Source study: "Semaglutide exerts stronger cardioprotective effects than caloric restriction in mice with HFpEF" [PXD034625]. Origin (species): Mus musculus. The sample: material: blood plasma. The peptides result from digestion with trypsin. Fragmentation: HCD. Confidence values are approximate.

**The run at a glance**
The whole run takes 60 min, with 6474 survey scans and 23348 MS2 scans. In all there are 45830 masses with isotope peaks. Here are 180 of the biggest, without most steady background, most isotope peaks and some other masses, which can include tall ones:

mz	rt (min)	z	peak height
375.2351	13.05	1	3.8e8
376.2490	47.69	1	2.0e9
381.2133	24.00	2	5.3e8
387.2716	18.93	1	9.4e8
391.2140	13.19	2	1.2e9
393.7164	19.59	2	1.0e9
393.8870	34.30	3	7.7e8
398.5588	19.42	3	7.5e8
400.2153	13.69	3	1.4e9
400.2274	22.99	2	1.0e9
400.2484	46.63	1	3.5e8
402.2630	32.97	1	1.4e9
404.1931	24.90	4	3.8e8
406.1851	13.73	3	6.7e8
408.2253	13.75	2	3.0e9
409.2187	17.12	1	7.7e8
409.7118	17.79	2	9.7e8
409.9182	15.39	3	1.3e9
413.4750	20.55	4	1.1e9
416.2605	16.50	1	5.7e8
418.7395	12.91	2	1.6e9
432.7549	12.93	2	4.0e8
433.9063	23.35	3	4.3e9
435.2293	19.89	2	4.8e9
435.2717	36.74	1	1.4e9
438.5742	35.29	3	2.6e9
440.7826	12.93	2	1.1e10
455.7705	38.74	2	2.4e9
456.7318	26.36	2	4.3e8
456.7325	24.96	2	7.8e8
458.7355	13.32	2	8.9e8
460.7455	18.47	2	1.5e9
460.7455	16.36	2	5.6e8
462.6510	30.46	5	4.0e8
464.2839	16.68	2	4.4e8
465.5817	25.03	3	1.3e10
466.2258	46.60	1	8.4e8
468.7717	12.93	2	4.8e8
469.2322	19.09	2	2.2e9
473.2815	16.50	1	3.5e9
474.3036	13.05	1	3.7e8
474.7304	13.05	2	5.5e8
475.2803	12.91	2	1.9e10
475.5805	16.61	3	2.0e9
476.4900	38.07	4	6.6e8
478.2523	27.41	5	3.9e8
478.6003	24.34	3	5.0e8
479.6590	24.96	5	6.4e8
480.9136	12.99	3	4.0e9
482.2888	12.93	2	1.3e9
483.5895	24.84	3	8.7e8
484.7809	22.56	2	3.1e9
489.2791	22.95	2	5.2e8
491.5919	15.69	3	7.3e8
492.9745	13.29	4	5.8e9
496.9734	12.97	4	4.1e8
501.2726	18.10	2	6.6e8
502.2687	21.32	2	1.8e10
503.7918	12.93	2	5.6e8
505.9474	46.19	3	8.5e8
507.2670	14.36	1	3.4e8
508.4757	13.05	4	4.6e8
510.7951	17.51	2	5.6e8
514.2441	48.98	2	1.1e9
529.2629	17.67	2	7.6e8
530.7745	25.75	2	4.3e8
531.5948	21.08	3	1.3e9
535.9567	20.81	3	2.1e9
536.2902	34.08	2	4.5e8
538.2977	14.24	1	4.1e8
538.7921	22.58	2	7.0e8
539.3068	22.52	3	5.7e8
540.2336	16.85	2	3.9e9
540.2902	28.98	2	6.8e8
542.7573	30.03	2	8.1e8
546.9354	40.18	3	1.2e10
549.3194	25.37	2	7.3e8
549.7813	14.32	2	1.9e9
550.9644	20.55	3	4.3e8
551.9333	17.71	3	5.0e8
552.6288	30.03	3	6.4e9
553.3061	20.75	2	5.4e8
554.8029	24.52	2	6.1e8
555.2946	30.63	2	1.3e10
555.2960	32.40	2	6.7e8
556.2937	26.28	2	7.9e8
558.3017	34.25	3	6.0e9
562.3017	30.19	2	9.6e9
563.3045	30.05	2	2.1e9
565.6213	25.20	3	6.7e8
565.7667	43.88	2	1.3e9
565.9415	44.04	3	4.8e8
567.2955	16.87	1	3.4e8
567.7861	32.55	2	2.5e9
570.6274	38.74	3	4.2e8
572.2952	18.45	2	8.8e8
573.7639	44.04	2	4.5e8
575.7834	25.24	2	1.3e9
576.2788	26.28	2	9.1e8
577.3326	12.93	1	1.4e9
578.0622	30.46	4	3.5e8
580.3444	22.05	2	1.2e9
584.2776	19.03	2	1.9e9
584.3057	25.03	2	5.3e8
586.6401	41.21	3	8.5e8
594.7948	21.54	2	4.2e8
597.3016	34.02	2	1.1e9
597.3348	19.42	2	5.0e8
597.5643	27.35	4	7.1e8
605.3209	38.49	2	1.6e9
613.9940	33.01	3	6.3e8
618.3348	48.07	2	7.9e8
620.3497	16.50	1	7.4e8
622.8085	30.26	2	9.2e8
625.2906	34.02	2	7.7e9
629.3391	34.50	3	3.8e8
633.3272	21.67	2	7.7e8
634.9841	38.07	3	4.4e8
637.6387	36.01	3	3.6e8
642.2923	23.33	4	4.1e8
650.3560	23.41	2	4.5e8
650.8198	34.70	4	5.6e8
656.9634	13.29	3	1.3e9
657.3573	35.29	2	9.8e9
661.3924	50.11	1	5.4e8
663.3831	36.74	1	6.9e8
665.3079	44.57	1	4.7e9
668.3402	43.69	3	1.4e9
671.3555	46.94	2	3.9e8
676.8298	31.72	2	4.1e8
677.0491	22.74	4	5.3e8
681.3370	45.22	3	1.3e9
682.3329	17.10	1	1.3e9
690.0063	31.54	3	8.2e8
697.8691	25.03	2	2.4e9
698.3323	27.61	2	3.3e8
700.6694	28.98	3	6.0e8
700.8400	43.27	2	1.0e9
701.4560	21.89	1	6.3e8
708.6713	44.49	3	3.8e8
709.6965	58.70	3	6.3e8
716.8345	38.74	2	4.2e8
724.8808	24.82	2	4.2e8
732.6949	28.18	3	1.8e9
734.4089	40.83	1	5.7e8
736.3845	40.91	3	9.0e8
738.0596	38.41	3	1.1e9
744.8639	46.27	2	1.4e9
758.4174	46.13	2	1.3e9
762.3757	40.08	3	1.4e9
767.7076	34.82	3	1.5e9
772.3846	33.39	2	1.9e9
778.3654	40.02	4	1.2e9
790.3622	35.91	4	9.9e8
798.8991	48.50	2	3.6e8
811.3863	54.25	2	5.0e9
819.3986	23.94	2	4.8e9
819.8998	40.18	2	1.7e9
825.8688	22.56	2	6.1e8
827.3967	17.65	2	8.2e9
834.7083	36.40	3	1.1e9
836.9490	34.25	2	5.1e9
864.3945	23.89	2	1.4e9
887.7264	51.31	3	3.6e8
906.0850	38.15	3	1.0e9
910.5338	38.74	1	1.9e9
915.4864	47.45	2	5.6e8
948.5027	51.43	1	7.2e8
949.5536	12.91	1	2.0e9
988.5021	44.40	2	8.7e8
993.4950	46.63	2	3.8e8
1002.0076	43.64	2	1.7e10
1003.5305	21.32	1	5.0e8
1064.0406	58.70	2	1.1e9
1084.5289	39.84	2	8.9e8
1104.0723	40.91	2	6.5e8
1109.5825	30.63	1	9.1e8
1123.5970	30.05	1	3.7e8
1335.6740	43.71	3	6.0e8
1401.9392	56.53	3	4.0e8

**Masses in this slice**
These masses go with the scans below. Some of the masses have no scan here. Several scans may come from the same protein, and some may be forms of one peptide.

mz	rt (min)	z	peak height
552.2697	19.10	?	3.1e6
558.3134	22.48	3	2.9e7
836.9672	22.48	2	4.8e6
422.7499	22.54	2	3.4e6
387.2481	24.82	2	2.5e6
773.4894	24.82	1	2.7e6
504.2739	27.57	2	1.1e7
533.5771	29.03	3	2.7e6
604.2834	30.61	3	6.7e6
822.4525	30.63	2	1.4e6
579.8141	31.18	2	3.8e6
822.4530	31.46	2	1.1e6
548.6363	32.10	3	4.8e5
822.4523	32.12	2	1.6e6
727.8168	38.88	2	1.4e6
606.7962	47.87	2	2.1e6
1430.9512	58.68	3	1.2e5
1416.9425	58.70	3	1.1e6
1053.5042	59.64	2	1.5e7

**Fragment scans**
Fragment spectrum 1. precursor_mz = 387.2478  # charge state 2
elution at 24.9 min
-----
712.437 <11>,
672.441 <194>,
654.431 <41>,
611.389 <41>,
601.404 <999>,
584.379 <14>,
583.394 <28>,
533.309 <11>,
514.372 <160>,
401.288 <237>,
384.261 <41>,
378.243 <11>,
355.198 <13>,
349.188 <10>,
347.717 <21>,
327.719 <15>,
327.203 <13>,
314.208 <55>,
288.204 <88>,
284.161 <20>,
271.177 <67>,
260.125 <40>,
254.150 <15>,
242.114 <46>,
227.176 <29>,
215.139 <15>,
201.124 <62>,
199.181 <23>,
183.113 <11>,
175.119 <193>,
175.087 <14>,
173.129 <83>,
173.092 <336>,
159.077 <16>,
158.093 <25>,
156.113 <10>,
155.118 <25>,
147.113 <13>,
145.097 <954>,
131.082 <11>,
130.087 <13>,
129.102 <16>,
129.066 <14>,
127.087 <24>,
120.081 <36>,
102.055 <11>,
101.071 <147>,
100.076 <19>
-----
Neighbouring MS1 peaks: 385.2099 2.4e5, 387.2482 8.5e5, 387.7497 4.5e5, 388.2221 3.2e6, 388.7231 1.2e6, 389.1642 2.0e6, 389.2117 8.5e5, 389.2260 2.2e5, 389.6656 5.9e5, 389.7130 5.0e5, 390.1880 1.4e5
Peak assignments:
- 175.12: y1 +R
- 288.20: y2 +L
- 401.29: y3 +L
- 514.37: y4 +L
- 601.40: y5 +S
- 672.44: y6 +A
- 173.09: b2 +TA
- 260.13: b3 +S
- 158.09: y1-17
- 271.18: y2-17
- 384.26: y3-17
- 583.39: y5-18
- 584.38: y5-17
- 654.43: y6-18
- 327.72: y6-18^2
- 242.11: b3-18
- 355.20: b4-18
- 145.10: a2
- 378.24: precursor-18^2
- 131.08: internal-AS-28
- 159.08: internal-AS
- 173.13: internal-SL-28
- 183.11: internal-SL-18
- 199.18: internal-LL-28
- 201.12: internal-SL
- 227.18: internal-LL
- 314.21: internal-SLL
First choice: TASLLLR
Certainty: 99%
Source protein: Carboxylesterase 1C (Ces1c, P23953)

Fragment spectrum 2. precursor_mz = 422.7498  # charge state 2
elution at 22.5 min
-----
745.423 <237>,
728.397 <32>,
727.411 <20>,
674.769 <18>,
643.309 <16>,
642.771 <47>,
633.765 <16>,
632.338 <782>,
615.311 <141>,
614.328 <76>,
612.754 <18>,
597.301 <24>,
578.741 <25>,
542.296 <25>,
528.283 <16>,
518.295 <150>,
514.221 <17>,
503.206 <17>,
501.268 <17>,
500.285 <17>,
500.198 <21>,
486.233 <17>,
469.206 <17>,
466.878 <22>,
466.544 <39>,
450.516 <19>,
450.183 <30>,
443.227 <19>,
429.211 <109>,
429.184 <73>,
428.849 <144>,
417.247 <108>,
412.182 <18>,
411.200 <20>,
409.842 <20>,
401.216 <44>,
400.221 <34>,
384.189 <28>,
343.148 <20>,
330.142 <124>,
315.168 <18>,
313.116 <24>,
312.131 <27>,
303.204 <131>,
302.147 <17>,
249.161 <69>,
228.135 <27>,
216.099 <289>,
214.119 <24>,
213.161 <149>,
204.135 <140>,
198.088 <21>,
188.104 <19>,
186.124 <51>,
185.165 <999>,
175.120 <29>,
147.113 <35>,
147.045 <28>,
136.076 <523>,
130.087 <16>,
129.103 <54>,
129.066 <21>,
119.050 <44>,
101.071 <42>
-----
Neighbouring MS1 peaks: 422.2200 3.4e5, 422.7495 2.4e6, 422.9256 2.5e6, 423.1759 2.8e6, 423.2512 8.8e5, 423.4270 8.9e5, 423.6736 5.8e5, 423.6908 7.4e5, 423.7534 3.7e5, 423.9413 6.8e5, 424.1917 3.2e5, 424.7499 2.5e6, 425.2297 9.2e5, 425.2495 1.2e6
Peak assignments:
- 147.11: y1 +K
- 204.14: y2 +G
- 303.20: y3 +V
- 417.25: y4 +N
- 518.30: y5 +T
- 632.34: y6 +N
- 745.42: y7 +I
- 213.16: b2 +VI
- 542.30: b5 +NTN
- 129.10: y1-18
- 130.09: y1-17
- 186.12: y2-18
- 400.22: y4-17
- 500.29: y5-18
- 501.27: y5-17
- 614.33: y6-18
- 615.31: y6-17
- 727.41: y7-18
- 728.40: y7-17
- 185.17: a2
- 188.10: internal-NT-28
- 198.09: internal-NT-18
- 214.12: internal-NV
- 216.10: internal-NT
- 228.14: internal-IN
- 312.13: internal-NTN-18
- 315.17: internal-TNV
- 330.14: internal-NTN
- 429.21: internal-NTNV
- 443.23: internal-INTN
First choice: VINTNVGK
Certainty: 99%
Source protein: Carboxylesterase 1C (Ces1c, P23953)

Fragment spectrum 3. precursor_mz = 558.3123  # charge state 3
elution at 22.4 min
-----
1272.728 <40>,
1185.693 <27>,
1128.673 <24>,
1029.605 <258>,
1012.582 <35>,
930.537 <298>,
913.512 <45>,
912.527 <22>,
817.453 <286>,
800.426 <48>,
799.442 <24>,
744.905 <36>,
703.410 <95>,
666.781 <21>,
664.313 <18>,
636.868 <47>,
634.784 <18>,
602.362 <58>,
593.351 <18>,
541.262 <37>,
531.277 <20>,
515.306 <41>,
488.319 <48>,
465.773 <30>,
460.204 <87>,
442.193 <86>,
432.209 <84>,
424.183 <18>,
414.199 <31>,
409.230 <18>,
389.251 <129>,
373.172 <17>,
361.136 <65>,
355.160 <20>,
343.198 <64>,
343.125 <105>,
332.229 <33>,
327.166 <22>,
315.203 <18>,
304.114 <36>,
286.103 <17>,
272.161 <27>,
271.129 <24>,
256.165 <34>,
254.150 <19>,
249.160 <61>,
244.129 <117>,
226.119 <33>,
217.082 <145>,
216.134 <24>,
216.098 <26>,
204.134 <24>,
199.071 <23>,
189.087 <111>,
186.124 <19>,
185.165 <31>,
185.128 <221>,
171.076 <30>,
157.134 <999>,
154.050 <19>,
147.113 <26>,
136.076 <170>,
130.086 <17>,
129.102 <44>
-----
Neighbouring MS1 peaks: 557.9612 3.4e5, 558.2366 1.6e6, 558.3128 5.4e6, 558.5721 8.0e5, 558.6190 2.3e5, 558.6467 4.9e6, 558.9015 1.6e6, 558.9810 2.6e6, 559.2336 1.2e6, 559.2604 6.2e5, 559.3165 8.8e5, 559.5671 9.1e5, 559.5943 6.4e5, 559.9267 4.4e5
Peak assignments:
- 147.11: y1 +K
- 332.23: y2 +K(cam)
- 389.25: y3 +G
- 488.32: y4 +V
- 602.36: y5 +N
- 703.41: y6 +T
- 817.45: y7 +N
- 409.23: y7^2
- 930.54: y8 +I
- 465.77: y8^2
- 1029.61: y9 +V
- 515.31: y9^2
- 1128.67: y10 +V
- 1185.69: y11 +G
- 593.35: y11^2
- 1272.73: y12 +S
- 636.87: y12^2
- 744.91: y14^2 +SE
- 185.13: b2 +AI
- 272.16: b3 +S
- 129.10: y1-18
- 130.09: y1-17
- 315.20: y2-17
- 799.44: y7-18
- 800.43: y7-17
- 912.53: y8-18
- 913.51: y8-17
- 1012.58: y9-17
- 254.15: b3-18
- 157.13: a2
- 189.09: internal-SE-28
- 199.07: internal-SE-18
- 216.10: internal-NT
- 217.08: internal-SE
- 226.12: internal-SGV-18
- 244.13: internal-SGV
- 256.17: internal-GVV
- 286.10: internal-SES-18
- 304.11: internal-SES
- 343.20: internal-SGVV
- 361.14: internal-SESG
- 373.17: internal-ESGV
First choice: AISESGVVINTNVGK(cam)K
Certainty: 75%
Source protein: Carboxylesterase 1C (Ces1c, P23953), if the peptide is right

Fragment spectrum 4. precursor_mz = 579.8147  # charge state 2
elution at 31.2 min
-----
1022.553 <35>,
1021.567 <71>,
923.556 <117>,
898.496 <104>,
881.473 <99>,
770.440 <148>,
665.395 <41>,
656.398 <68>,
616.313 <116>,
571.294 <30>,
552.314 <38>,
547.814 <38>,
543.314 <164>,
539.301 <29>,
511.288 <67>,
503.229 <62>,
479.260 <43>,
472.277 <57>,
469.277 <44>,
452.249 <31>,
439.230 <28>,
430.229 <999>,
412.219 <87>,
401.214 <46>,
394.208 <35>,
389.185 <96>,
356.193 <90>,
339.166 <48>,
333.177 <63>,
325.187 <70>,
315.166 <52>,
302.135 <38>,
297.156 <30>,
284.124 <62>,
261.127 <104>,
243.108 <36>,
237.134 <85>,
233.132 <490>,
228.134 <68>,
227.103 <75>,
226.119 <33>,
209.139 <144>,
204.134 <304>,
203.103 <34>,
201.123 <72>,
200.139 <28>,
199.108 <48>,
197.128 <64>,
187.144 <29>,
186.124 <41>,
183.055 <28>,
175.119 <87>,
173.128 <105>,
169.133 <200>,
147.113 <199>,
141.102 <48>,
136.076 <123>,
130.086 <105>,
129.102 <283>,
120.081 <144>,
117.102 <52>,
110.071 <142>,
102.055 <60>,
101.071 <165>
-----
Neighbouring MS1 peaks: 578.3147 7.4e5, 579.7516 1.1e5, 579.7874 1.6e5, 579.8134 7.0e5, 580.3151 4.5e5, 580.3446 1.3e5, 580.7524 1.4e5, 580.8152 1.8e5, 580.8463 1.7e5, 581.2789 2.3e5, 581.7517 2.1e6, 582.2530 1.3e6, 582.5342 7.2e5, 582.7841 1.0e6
Peak assignments:
- 147.11: y1 +K
- 204.13: y2 +G
- 333.18: y3 +E
- 430.23: y4 +P
- 543.31: y5 +L
- 656.40: y6 +L
- 770.44: y7 +N
- 898.50: y8 +Q
- 261.13: b2 +M(ox)L
- 389.19: b3 +Q
- 503.23: b4 +N
- 616.31: b5 +L
- 129.10: y1-18
- 130.09: y1-17
- 186.12: y2-18
- 315.17: y3-18
- 412.22: y4-18
- 881.47: y8-17
- 197.13: b2-64
- 325.19: b3-64
- 439.23: b4-64
- 552.31: b5-64
- 665.40: b6-64
- 233.13: a2
- 547.81: precursor-64^2
- 571.29: precursor-17^2
- 199.11: internal-PE-28
- 200.14: internal-NL-28
- 227.10: internal-PE
- 228.13: internal-NL
- 243.11: internal-QN
- 284.12: internal-PEG
- 356.19: internal-LQN
- 469.28: internal-LQNL
- 101.07: imm Q
- 102.06: imm E
First choice: M(ox)LQNLLPEGK
Certainty: 99%
Source protein: Carboxylesterase 1C (Ces1c, P23953)

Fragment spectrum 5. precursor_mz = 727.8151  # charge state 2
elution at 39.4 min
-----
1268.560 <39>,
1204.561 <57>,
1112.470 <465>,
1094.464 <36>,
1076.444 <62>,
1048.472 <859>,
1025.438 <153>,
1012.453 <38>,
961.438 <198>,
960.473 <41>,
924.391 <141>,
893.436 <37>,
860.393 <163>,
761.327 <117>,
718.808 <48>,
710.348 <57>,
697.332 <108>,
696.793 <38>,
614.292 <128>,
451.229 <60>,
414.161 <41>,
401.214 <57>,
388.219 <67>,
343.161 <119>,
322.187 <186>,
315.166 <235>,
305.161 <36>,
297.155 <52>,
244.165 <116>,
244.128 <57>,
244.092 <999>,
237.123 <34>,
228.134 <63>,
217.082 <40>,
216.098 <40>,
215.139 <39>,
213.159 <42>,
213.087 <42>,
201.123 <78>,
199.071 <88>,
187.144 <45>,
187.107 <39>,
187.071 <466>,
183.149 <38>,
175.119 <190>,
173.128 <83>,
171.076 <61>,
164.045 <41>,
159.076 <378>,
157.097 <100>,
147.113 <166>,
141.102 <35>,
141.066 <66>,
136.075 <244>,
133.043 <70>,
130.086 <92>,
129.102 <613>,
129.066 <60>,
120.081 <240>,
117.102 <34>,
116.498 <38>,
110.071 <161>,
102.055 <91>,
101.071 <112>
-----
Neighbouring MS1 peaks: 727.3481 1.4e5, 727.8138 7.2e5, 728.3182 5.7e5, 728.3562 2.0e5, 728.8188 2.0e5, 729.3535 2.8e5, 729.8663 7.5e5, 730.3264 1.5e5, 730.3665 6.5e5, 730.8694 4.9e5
Peak assignments:
- 175.12: y1 +R
- 322.19: y2 +F
- 451.23: y3 +E
- 614.29: y4 +Y
- 761.33: y5 +M(ox)
- 924.39: y6 +Y
- 1025.44: y7 +T
- 1112.47: y8 +S
- 1268.56: y10 +GV
- 187.07: b2 +DA
- 244.09: b3 +G
- 343.16: b4 +V
- 305.16: y2-17
- 697.33: y5-64
- 860.39: y6-64
- 961.44: y7-64
- 1048.47: y8-64
- 1094.46: y8-18
- 1204.56: y10-64
- 159.08: a2
- 216.10: a3
- 315.17: a4
- 718.81: precursor-18^2
- 101.07: internal-AG-28
- 129.07: internal-AG
- 129.10: internal-GV-28
- 157.10: internal-GV
- 187.11: internal-VS
- 228.13: internal-AGV
- 244.13: internal-GVS
- 102.06: imm E
- 120.08: imm F
- 136.08: imm Y
First choice: DAGVSTYM(ox)YEFR
Certainty: 99%
Source protein: Carboxylesterase 1C (Ces1c, P23953)

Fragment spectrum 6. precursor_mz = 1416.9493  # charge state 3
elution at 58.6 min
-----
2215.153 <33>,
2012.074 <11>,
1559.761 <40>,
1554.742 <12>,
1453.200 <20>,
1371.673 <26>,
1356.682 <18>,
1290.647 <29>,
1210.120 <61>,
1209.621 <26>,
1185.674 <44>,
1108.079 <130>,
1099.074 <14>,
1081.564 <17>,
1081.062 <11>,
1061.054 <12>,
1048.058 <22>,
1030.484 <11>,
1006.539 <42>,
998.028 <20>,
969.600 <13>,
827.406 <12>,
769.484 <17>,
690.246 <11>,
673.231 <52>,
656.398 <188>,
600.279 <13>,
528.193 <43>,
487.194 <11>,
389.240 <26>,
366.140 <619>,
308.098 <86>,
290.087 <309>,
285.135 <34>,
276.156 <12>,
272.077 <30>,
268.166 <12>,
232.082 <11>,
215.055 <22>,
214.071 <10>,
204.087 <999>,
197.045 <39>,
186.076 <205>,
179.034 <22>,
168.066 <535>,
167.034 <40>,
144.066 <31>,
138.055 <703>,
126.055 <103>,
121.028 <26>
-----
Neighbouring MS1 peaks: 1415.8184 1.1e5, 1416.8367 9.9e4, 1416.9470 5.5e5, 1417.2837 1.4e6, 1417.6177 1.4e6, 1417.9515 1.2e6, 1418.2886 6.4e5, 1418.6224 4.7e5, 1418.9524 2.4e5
Peak assignments:
- 276.16: y2 +EK
- 389.24: y3 +I
- 656.40: y6 +PAV
- 769.48: y7 +I
- 969.60: y9 +SL
- 1185.67: y11 +SE
- 285.14: b2 +FH
- 487.19: b4 +SD
- 600.28: b5 +L
- 827.41: b7 +NI
- 1356.68: b12
- 138.06: HexNAc fragment
- 144.07: HexNAc fragment
- 168.07: HexNAc-2H2O
- 186.08: HexNAc-H2O
- 204.09: HexNAc
- 290.09: NeuGc-H2O
- 308.10: NeuGc
- 366.14: HexHexNAc
- 528.19: Hex2HexNAc
- 1006.54: Y0^2
- 1108.08: Y1^2
- 1209.62: Y2^2
- 1290.65: Y3^2
- 1371.67: Y4^2
- 2012.07: Y0
- 2215.15: Y1
- 268.17: internal-PAV
- 1210.12: Y2^2 13C
First choice: FHSDLN(HexNAc4Hex5NeuGc2)ISESLIPAVIEK
Certainty: 90%
Source protein: a variant or close relative of Carboxylesterase 1C (Ces1c, P23953)

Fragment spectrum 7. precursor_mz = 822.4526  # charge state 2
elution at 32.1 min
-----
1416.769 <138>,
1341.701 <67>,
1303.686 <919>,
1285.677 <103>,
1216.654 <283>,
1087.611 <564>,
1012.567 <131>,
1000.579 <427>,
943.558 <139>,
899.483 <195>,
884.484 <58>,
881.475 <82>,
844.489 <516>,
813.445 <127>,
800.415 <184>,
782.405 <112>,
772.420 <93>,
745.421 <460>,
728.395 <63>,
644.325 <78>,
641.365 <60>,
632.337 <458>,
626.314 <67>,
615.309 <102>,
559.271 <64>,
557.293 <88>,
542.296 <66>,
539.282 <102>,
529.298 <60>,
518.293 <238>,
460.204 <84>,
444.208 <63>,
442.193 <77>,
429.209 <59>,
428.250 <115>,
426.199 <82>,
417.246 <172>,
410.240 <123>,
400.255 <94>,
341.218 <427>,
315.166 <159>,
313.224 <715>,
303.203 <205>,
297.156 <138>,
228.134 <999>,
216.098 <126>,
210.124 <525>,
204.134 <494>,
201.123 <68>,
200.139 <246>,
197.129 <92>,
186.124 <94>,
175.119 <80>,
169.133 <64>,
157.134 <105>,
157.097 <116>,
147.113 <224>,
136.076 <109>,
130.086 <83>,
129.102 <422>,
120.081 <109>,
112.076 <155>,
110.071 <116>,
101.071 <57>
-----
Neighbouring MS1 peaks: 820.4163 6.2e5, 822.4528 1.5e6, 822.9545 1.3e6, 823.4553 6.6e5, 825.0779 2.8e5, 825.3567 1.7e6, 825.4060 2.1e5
Against scan 2, this peptide measures about 799.41 Da heavier. Recurring here: scan 2's y1, y2, y3, y4, y5, y6 and y7. Shifted by that mass: that scan's b5 to 1341.70 (b13 here).
Peak assignments:
- 147.11: y1 +K
- 204.13: y2 +G
- 303.20: y3 +V
- 417.25: y4 +N
- 518.29: y5 +T
- 632.34: y6 +N
- 745.42: y7 +I
- 844.49: y8 +V
- 943.56: y9 +V
- 1000.58: y10 +G
- 1087.61: y11 +S
- 1216.65: y12 +E
- 1303.69: y13 +S
- 1416.77: y14 +I
- 1341.70: b13
- 129.10: y1-18
- 130.09: y1-17
- 186.12: y2-18
- 615.31: y6-17
- 728.40: y7-17
- 1285.68: y13-18
- 813.45: precursor-18^2
- 157.10: internal-GV
- 200.14: internal-IN-28
- 201.12: internal-IS
- 216.10: internal-NT
- 228.13: internal-IN
- 297.16: internal-TNV-18
- 315.17: internal-TNV
- 428.25: internal-VINT
- 429.21: internal-NTNV
First choice: RAISESGVVINTNVGK
Certainty: 90%
Source protein: Carboxylesterase 1C (Ces1c, P23953)

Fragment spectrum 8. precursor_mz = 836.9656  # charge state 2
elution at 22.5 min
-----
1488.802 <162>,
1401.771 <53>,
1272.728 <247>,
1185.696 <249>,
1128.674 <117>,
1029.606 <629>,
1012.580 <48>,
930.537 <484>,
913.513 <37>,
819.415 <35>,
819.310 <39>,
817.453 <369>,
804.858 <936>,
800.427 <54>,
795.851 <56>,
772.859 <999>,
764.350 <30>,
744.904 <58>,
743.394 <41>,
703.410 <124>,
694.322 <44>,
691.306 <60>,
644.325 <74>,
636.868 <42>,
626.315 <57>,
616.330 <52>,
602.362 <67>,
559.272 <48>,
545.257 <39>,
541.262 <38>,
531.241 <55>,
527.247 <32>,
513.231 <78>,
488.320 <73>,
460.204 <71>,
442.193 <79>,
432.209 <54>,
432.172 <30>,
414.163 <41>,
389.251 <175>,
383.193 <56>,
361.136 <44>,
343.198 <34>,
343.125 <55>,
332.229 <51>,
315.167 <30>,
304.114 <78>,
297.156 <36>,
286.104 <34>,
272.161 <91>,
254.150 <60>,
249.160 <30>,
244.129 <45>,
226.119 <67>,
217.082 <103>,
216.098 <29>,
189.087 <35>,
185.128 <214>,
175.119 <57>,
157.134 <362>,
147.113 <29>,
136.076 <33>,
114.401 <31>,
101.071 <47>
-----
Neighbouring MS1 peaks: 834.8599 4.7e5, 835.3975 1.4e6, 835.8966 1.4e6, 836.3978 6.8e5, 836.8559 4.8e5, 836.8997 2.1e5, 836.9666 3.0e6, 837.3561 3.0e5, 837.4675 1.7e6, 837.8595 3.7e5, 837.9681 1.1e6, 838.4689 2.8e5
Peak assignments:
- 147.11: y1 +K
- 332.23: y2 +K(cam)
- 389.25: y3 +G
- 488.32: y4 +V
- 602.36: y5 +N
- 703.41: y6 +T
- 817.45: y7 +N
- 930.54: y8 +I
- 1029.61: y9 +V
- 1128.67: y10 +V
- 1185.70: y11 +G
- 1272.73: y12 +S
- 636.87: y12^2
- 1401.77: y13 +E
- 1488.80: y14 +S
- 744.90: y14^2
- 185.13: b2 +AI
- 272.16: b3 +S
- 545.26: b6 +ESG
- 644.33: b7 +V
- 743.39: b8 +V
- 800.43: y7-17
- 913.51: y8-17
- 1012.58: y9-17
- 254.15: b3-18
- 383.19: b4-18
- 527.25: b6-18
- 626.32: b7-18
- 157.13: a2
- 616.33: a7
- 189.09: internal-SE-28
- 216.10: internal-NT
- 217.08: internal-SE
- 226.12: internal-SGV-18
- 244.13: internal-SGV
- 286.10: internal-SES-18
- 297.16: internal-TNV-18
- 304.11: internal-SES
- 315.17: internal-TNV
- 343.20: internal-SGVV
- 361.14: internal-SESG
First choice: AISESGVVINTNVGK(cam)K
Certainty: 90%
Source protein: Carboxylesterase 1C (Ces1c, P23953)

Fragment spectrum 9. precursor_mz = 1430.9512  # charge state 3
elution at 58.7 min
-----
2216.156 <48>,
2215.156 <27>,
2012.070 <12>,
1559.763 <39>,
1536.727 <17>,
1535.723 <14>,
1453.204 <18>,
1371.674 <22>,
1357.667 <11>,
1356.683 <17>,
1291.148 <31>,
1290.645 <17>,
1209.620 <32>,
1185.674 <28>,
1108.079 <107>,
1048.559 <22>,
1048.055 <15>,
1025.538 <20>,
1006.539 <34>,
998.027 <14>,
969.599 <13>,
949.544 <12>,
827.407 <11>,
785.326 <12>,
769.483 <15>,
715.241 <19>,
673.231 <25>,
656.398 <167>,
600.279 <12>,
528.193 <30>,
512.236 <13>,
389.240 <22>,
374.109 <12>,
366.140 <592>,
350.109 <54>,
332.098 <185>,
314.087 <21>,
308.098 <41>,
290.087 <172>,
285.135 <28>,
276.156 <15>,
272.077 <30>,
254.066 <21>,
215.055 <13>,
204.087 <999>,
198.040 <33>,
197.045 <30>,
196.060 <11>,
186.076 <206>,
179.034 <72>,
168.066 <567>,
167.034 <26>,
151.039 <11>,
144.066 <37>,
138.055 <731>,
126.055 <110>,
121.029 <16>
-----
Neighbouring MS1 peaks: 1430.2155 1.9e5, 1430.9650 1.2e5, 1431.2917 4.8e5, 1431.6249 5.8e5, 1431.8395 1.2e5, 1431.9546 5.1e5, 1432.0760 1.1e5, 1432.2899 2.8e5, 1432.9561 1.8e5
Peak assignments:
- 276.16: y2 +EK
- 389.24: y3 +I
- 656.40: y6 +PAV
- 769.48: y7 +I
- 969.60: y9 +SL
- 1185.67: y11 +SE
- 285.14: b2 +FH
- 600.28: b5 +SDL
- 827.41: b7 +NI
- 1356.68: b12
- 138.06: HexNAc fragment
- 144.07: HexNAc fragment
- 168.07: HexNAc-2H2O
- 186.08: HexNAc-H2O
- 204.09: HexNAc
- 290.09: NeuGc-H2O
- 308.10: NeuGc
- 366.14: HexHexNAc
- 528.19: Hex2HexNAc
- 1006.54: Y0^2
- 1108.08: Y1^2
- 1209.62: Y2^2
- 1290.65: Y3^2
- 1371.67: Y4^2
- 2012.07: Y0
- 2215.16: Y1
- 1291.15: Y3^2 13C
- 2216.16: Y1 13C
First choice: FHSDLN(HexNAc5Hex4NeuGc2)ISESLIPAVIEK isolated at M+1
Certainty: 90%
Source protein: a variant or close relative of Carboxylesterase 1C (Ces1c, P23953)

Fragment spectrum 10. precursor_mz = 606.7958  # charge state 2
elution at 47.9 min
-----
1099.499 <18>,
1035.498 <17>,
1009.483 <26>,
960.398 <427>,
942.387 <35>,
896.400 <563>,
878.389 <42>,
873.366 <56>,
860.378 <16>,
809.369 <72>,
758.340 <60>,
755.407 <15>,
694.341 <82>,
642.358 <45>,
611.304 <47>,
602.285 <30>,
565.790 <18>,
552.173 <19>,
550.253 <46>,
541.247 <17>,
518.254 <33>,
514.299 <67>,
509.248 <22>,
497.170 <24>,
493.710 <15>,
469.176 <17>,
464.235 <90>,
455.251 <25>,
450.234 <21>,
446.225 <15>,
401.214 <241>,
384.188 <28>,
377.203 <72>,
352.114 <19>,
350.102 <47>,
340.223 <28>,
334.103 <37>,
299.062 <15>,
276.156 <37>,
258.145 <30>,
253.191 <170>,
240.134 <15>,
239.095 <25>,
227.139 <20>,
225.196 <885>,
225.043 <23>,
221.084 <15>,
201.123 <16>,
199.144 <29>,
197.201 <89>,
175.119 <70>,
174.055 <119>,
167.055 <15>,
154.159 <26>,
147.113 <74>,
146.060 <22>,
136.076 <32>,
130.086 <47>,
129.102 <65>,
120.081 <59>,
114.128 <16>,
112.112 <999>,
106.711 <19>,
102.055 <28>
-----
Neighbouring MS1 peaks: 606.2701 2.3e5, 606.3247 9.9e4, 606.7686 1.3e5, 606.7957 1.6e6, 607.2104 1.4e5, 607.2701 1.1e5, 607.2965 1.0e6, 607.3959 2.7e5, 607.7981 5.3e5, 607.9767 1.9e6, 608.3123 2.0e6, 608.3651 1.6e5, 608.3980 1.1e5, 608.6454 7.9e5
Peak assignments: -
First choice: unidentified

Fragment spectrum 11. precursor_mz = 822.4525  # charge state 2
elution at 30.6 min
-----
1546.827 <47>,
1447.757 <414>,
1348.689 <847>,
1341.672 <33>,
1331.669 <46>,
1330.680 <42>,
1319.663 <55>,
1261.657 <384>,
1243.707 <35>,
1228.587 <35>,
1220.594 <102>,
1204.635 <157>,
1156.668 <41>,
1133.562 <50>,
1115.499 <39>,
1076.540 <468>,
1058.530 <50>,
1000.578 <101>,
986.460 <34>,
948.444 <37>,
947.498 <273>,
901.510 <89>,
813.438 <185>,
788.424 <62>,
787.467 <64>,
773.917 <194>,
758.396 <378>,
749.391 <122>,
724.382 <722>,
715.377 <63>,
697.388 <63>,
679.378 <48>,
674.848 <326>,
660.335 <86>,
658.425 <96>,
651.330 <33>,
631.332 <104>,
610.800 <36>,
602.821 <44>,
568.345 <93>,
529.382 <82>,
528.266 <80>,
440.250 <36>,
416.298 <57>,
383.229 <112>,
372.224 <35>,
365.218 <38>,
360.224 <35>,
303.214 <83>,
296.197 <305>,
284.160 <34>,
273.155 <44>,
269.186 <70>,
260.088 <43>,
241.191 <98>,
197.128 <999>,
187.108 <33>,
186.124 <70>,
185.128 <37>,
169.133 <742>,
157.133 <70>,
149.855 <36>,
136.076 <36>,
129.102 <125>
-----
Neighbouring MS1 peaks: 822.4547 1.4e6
Peak assignments:
- 360.22: y3 +GKK(fo)
- 788.42: y7
- 901.51: y8 +I
- 1000.58: y9 +V
- 1156.67: y11 +GV
- 1243.71: y12 +S
- 185.13: b2 +AI
- 157.13: a2
First choice: AISESGVVINTNVGKK(fo)
Certainty: 30%
Not ruled out: AISESGVVINTNVGK(fo)K, 5%
Localization is not certain.
Source protein: Carboxylesterase 1C (Ces1c, P23953), if the peptide is right

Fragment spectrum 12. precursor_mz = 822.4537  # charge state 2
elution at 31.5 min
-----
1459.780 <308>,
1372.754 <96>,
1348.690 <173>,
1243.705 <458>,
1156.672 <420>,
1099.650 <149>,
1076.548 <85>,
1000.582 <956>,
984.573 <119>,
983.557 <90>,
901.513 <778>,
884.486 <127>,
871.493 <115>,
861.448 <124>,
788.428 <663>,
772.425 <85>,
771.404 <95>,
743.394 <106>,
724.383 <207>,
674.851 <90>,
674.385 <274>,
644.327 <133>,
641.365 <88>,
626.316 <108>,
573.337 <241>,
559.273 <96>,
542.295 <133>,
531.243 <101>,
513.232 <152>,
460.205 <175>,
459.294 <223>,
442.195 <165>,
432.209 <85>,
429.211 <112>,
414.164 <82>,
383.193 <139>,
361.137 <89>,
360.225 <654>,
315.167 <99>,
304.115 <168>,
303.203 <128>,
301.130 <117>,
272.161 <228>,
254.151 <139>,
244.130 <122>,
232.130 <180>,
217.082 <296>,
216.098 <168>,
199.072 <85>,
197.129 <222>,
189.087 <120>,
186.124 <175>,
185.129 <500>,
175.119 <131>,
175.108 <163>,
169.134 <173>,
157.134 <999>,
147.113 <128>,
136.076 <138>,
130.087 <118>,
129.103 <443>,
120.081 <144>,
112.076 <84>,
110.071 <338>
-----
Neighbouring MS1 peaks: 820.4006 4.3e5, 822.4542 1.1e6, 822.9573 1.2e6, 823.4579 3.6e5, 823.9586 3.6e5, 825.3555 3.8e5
Compared with scan 8, the neutral mass is about 29.02 Da lighter. The peaks in common include scan 8's b2, b3, b7, b8 and y1. Moved by the same mass: that scan's y2 to 303.20, y3 to 360.23, y4 to 459.29, y5 to 573.34, y6 to 674.39.
Peak assignments:
- 147.11: y1 +K
- 303.20: y2 +K(fo)
- 360.23: y3 +G
- 459.29: y4 +V
- 573.34: y5 +N
- 674.39: y6 +T
- 788.43: y7 +N
- 901.51: y8 +I
- 1000.58: y9 +V
- 1099.65: y10 +V
- 1156.67: y11 +G
- 1243.71: y12 +S
- 1372.75: y13 +E
- 1459.78: y14 +S
- 185.13: b2 +AI
- 272.16: b3 +S
- 644.33: b7
- 743.39: b8 +V
- 129.10: y1-18
- 130.09: y1-17
- 771.40: y7-17
- 884.49: y8-17
- 983.56: y9-17
- 254.15: b3-18
- 383.19: b4-18
- 626.32: b7-18
- 157.13: a2
- 189.09: internal-SE-28
- 199.07: internal-SE-18
- 216.10: internal-NT
- 217.08: internal-SE
- 244.13: internal-SGV
- 304.12: internal-SES
- 315.17: internal-TNV
- 361.14: internal-SESG
- 429.21: internal-NTNV
First choice: AISESGVVINTNVGK(fo)K
Certainty: 90%
Source protein: Carboxylesterase 1C (Ces1c, P23953)

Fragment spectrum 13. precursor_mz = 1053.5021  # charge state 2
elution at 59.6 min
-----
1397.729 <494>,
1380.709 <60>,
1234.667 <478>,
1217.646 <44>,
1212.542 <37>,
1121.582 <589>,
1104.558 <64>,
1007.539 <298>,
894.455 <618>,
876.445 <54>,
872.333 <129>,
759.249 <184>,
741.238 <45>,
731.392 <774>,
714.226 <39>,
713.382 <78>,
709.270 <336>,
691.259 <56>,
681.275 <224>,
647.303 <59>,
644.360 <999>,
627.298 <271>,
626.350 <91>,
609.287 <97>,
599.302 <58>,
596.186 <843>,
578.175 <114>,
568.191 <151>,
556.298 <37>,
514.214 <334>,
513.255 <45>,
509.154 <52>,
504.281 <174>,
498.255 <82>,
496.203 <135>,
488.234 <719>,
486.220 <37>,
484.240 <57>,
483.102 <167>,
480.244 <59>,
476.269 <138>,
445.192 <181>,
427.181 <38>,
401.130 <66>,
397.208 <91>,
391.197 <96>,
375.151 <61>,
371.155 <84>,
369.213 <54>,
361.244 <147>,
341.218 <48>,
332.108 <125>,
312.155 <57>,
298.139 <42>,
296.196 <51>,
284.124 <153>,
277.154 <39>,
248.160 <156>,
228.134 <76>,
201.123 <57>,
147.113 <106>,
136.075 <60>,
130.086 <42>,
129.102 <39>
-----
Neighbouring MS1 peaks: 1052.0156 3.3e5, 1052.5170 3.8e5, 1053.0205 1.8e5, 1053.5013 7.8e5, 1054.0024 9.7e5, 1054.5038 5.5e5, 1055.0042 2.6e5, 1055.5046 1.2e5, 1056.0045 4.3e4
Peak assignments:
- 147.11: y1 +K
- 248.16: y2 +T
- 361.24: y3 +L
- 476.27: y4 +D
- 644.36: y6 +PA
- 731.39: y7 +S
- 894.46: y8 +Y
- 1007.54: y9 +I
- 1121.58: y10 +N
- 1234.67: y11 +L
- 1397.73: y12 +Y
- 201.12: b2 +IS
- 445.19: b4 +ED
- 596.19: b5 +C(triox)
- 709.27: b6 +L
- 872.33: b7 +Y
- 1212.54: b10 +LNI
- 129.10: y1-18
- 130.09: y1-17
- 626.35: y6-18
- 713.38: y7-18
- 876.45: y8-18
- 1104.56: y10-17
- 1217.65: y11-17
- 1380.71: y12-17
- 312.16: b3-18
- 427.18: b4-18
- 578.18: b5-18
- 691.26: b6-18
- 568.19: a5
- 681.28: a6
- 228.13: internal-LN
- 277.15: internal-LY
- 284.12: internal-PAD
- 332.11: internal-SED
- 341.22: internal-LNI
- 371.16: internal-SPAD
- 391.20: internal-YLN
- 397.21: internal-PADL
- 483.10: internal-SEDC(triox)
- 498.26: internal-PADLT
- 504.28: internal-LYLN
- 509.15: internal-EDC(triox)L
- 136.08: imm Y
First choice: ISEDC(triox)LYLNIYSPADLTK
Certainty: 90%
Source protein: Carboxylesterase 1C (Ces1c, P23953)

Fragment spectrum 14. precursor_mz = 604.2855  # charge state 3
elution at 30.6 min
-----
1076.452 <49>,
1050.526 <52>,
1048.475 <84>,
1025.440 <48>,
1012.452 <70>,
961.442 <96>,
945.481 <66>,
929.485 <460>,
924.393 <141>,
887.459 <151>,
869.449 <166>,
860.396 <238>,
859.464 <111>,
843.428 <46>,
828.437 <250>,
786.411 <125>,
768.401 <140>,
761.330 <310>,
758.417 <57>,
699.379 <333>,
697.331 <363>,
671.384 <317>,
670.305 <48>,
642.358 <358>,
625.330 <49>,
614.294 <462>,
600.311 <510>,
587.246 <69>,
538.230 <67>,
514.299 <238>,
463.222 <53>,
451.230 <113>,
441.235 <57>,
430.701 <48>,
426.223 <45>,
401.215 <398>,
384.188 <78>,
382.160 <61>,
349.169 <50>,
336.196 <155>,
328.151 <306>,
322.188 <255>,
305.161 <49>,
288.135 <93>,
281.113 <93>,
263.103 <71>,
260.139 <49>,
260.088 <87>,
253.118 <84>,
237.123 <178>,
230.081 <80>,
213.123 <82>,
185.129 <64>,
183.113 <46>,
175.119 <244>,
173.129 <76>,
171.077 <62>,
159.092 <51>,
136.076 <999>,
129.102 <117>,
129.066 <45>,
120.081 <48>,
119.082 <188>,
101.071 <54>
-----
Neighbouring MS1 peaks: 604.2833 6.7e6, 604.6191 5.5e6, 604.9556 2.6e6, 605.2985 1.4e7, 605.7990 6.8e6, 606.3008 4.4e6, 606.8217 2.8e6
Relative to scan 5, the neutral mass is about 356.22 Da heavier. Shared peaks include scan 5's y1, y2, y3, y4, y5, y6 and y7. Shifted by that mass: scan 5's b3 to 600.31 (b6 here), b4 to 699.38 (b7 here).
Peak assignments:
- 175.12: y1 +R
- 322.19: y2 +F
- 451.23: y3 +E
- 614.29: y4 +Y
- 761.33: y5 +M(ox)
- 924.39: y6 +Y
- 1025.44: y7 +T
- 670.31: y11^2
- 600.31: b6
- 699.38: b7 +V
- 786.41: b8 +S
- 887.46: b9 +T
- 1050.53: b10 +Y
- 305.16: y2-17
- 697.33: y5-64
- 860.40: y6-64
- 961.44: y7-64
- 1048.48: y8-64
- 183.11: b2-18
- 768.40: b8-18
- 869.45: b9-18
- 173.13: a2
- 671.38: a7
- 758.42: a8
- 859.46: a9
- 101.07: internal-AG-28
- 129.07: internal-AG
- 120.08: imm F
- 136.08: imm Y
First choice: SLRDAGVSTYM(ox)YEFR
Certainty: 99%
Source protein: Carboxylesterase 1C (Ces1c, P23953)

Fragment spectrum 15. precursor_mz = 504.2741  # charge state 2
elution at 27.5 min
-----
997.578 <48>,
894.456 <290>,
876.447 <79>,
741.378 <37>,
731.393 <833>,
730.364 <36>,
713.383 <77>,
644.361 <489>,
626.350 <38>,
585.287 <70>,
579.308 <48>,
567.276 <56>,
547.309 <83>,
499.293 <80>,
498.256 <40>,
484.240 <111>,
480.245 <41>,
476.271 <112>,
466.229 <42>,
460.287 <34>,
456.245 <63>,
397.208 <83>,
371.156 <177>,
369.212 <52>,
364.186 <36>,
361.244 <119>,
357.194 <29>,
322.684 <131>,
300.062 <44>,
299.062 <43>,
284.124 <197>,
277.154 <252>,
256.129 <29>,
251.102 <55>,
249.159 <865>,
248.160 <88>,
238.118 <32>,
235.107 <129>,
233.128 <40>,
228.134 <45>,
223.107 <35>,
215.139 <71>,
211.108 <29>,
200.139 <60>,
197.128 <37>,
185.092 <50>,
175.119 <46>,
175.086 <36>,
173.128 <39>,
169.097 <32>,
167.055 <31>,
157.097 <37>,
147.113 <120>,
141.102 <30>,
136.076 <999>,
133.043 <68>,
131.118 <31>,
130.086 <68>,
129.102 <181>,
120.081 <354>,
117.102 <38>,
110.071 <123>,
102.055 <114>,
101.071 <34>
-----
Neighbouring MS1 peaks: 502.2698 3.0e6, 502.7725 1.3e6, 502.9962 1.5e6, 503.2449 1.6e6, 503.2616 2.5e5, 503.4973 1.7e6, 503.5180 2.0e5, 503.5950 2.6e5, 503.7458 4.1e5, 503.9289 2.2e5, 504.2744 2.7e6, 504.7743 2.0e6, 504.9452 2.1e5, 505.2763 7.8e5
Against scan 13, this peptide measures about 1098.46 Da lighter. Shared peaks include that scan's y1, y2, y3, y4, y6, y7 and y8.
Peak assignments:
- 147.11: y1 +K
- 248.16: y2 +T
- 361.24: y3 +L
- 476.27: y4 +D
- 547.31: y5 +A
- 644.36: y6 +P
- 322.68: y6^2
- 731.39: y7 +S
- 894.46: y8 +Y
- 277.15: b2 +IY
- 364.19: b3 +S
- 129.10: y1-18
- 130.09: y1-17
- 626.35: y6-18
- 713.38: y7-18
- 357.19: y7-18^2
- 876.45: y8-18
- 249.16: a2
- 141.10: internal-PA-28
- 157.10: internal-SP-28
- 169.10: internal-PA
- 185.09: internal-SP
- 197.13: internal-LT-18
- 215.14: internal-LT
- 223.11: internal-YS-28
- 238.12: internal-SPA-18
- 251.10: internal-YS
- 256.13: internal-SPA
- 284.12: internal-PAD
- 371.16: internal-SPAD
- 397.21: internal-PADL
- 498.26: internal-PADLT
- 136.08: imm Y
First choice: IYSPADLTK
Certainty: 99%
Source protein: Carboxylesterase 1C (Ces1c, P23953)

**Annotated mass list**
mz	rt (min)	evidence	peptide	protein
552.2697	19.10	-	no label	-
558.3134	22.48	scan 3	AISESGVVINTNVGK(cam)K (uncertain)	Ces1c, if the peptide is right
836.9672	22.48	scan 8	AISESGVVINTNVGK(cam)K	Ces1c
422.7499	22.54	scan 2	VINTNVGK	Ces1c
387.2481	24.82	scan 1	TASLLLR	Ces1c
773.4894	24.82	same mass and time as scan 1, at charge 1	TASLLLR	Ces1c
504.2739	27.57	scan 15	IYSPADLTK	Ces1c
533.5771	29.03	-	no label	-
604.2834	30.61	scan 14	SLRDAGVSTYM(ox)YEFR	Ces1c
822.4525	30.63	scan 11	AISESGVVINTNVGKK(fo) (only a guess)	Ces1c, if the peptide is right
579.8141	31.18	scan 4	M(ox)LQNLLPEGK	Ces1c
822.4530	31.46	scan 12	AISESGVVINTNVGK(fo)K	Ces1c
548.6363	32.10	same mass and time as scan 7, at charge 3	RAISESGVVINTNVGK	Ces1c
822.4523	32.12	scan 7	RAISESGVVINTNVGK	Ces1c
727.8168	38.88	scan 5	DAGVSTYM(ox)YEFR	Ces1c
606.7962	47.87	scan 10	no label	-
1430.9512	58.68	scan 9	FHSDLN(HexNAc5Hex4NeuGc2)ISESLIPAVIEK isolated at M+1	a variant or close relative of Ces1c
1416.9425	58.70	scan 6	FHSDLN(HexNAc4Hex5NeuGc2)ISESLIPAVIEK	a variant or close relative of Ces1c
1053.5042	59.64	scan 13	ISEDC(triox)LYLNIYSPADLTK	Ces1c

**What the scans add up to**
- Scans 1, 2, 4, 5, 6, 7, 8, 9, 12, 13, 14 and 15: 10 peptides of Carboxylesterase 1C (Ces1c, P23953) or of its close relatives. Scans 3 and 11 may belong here too.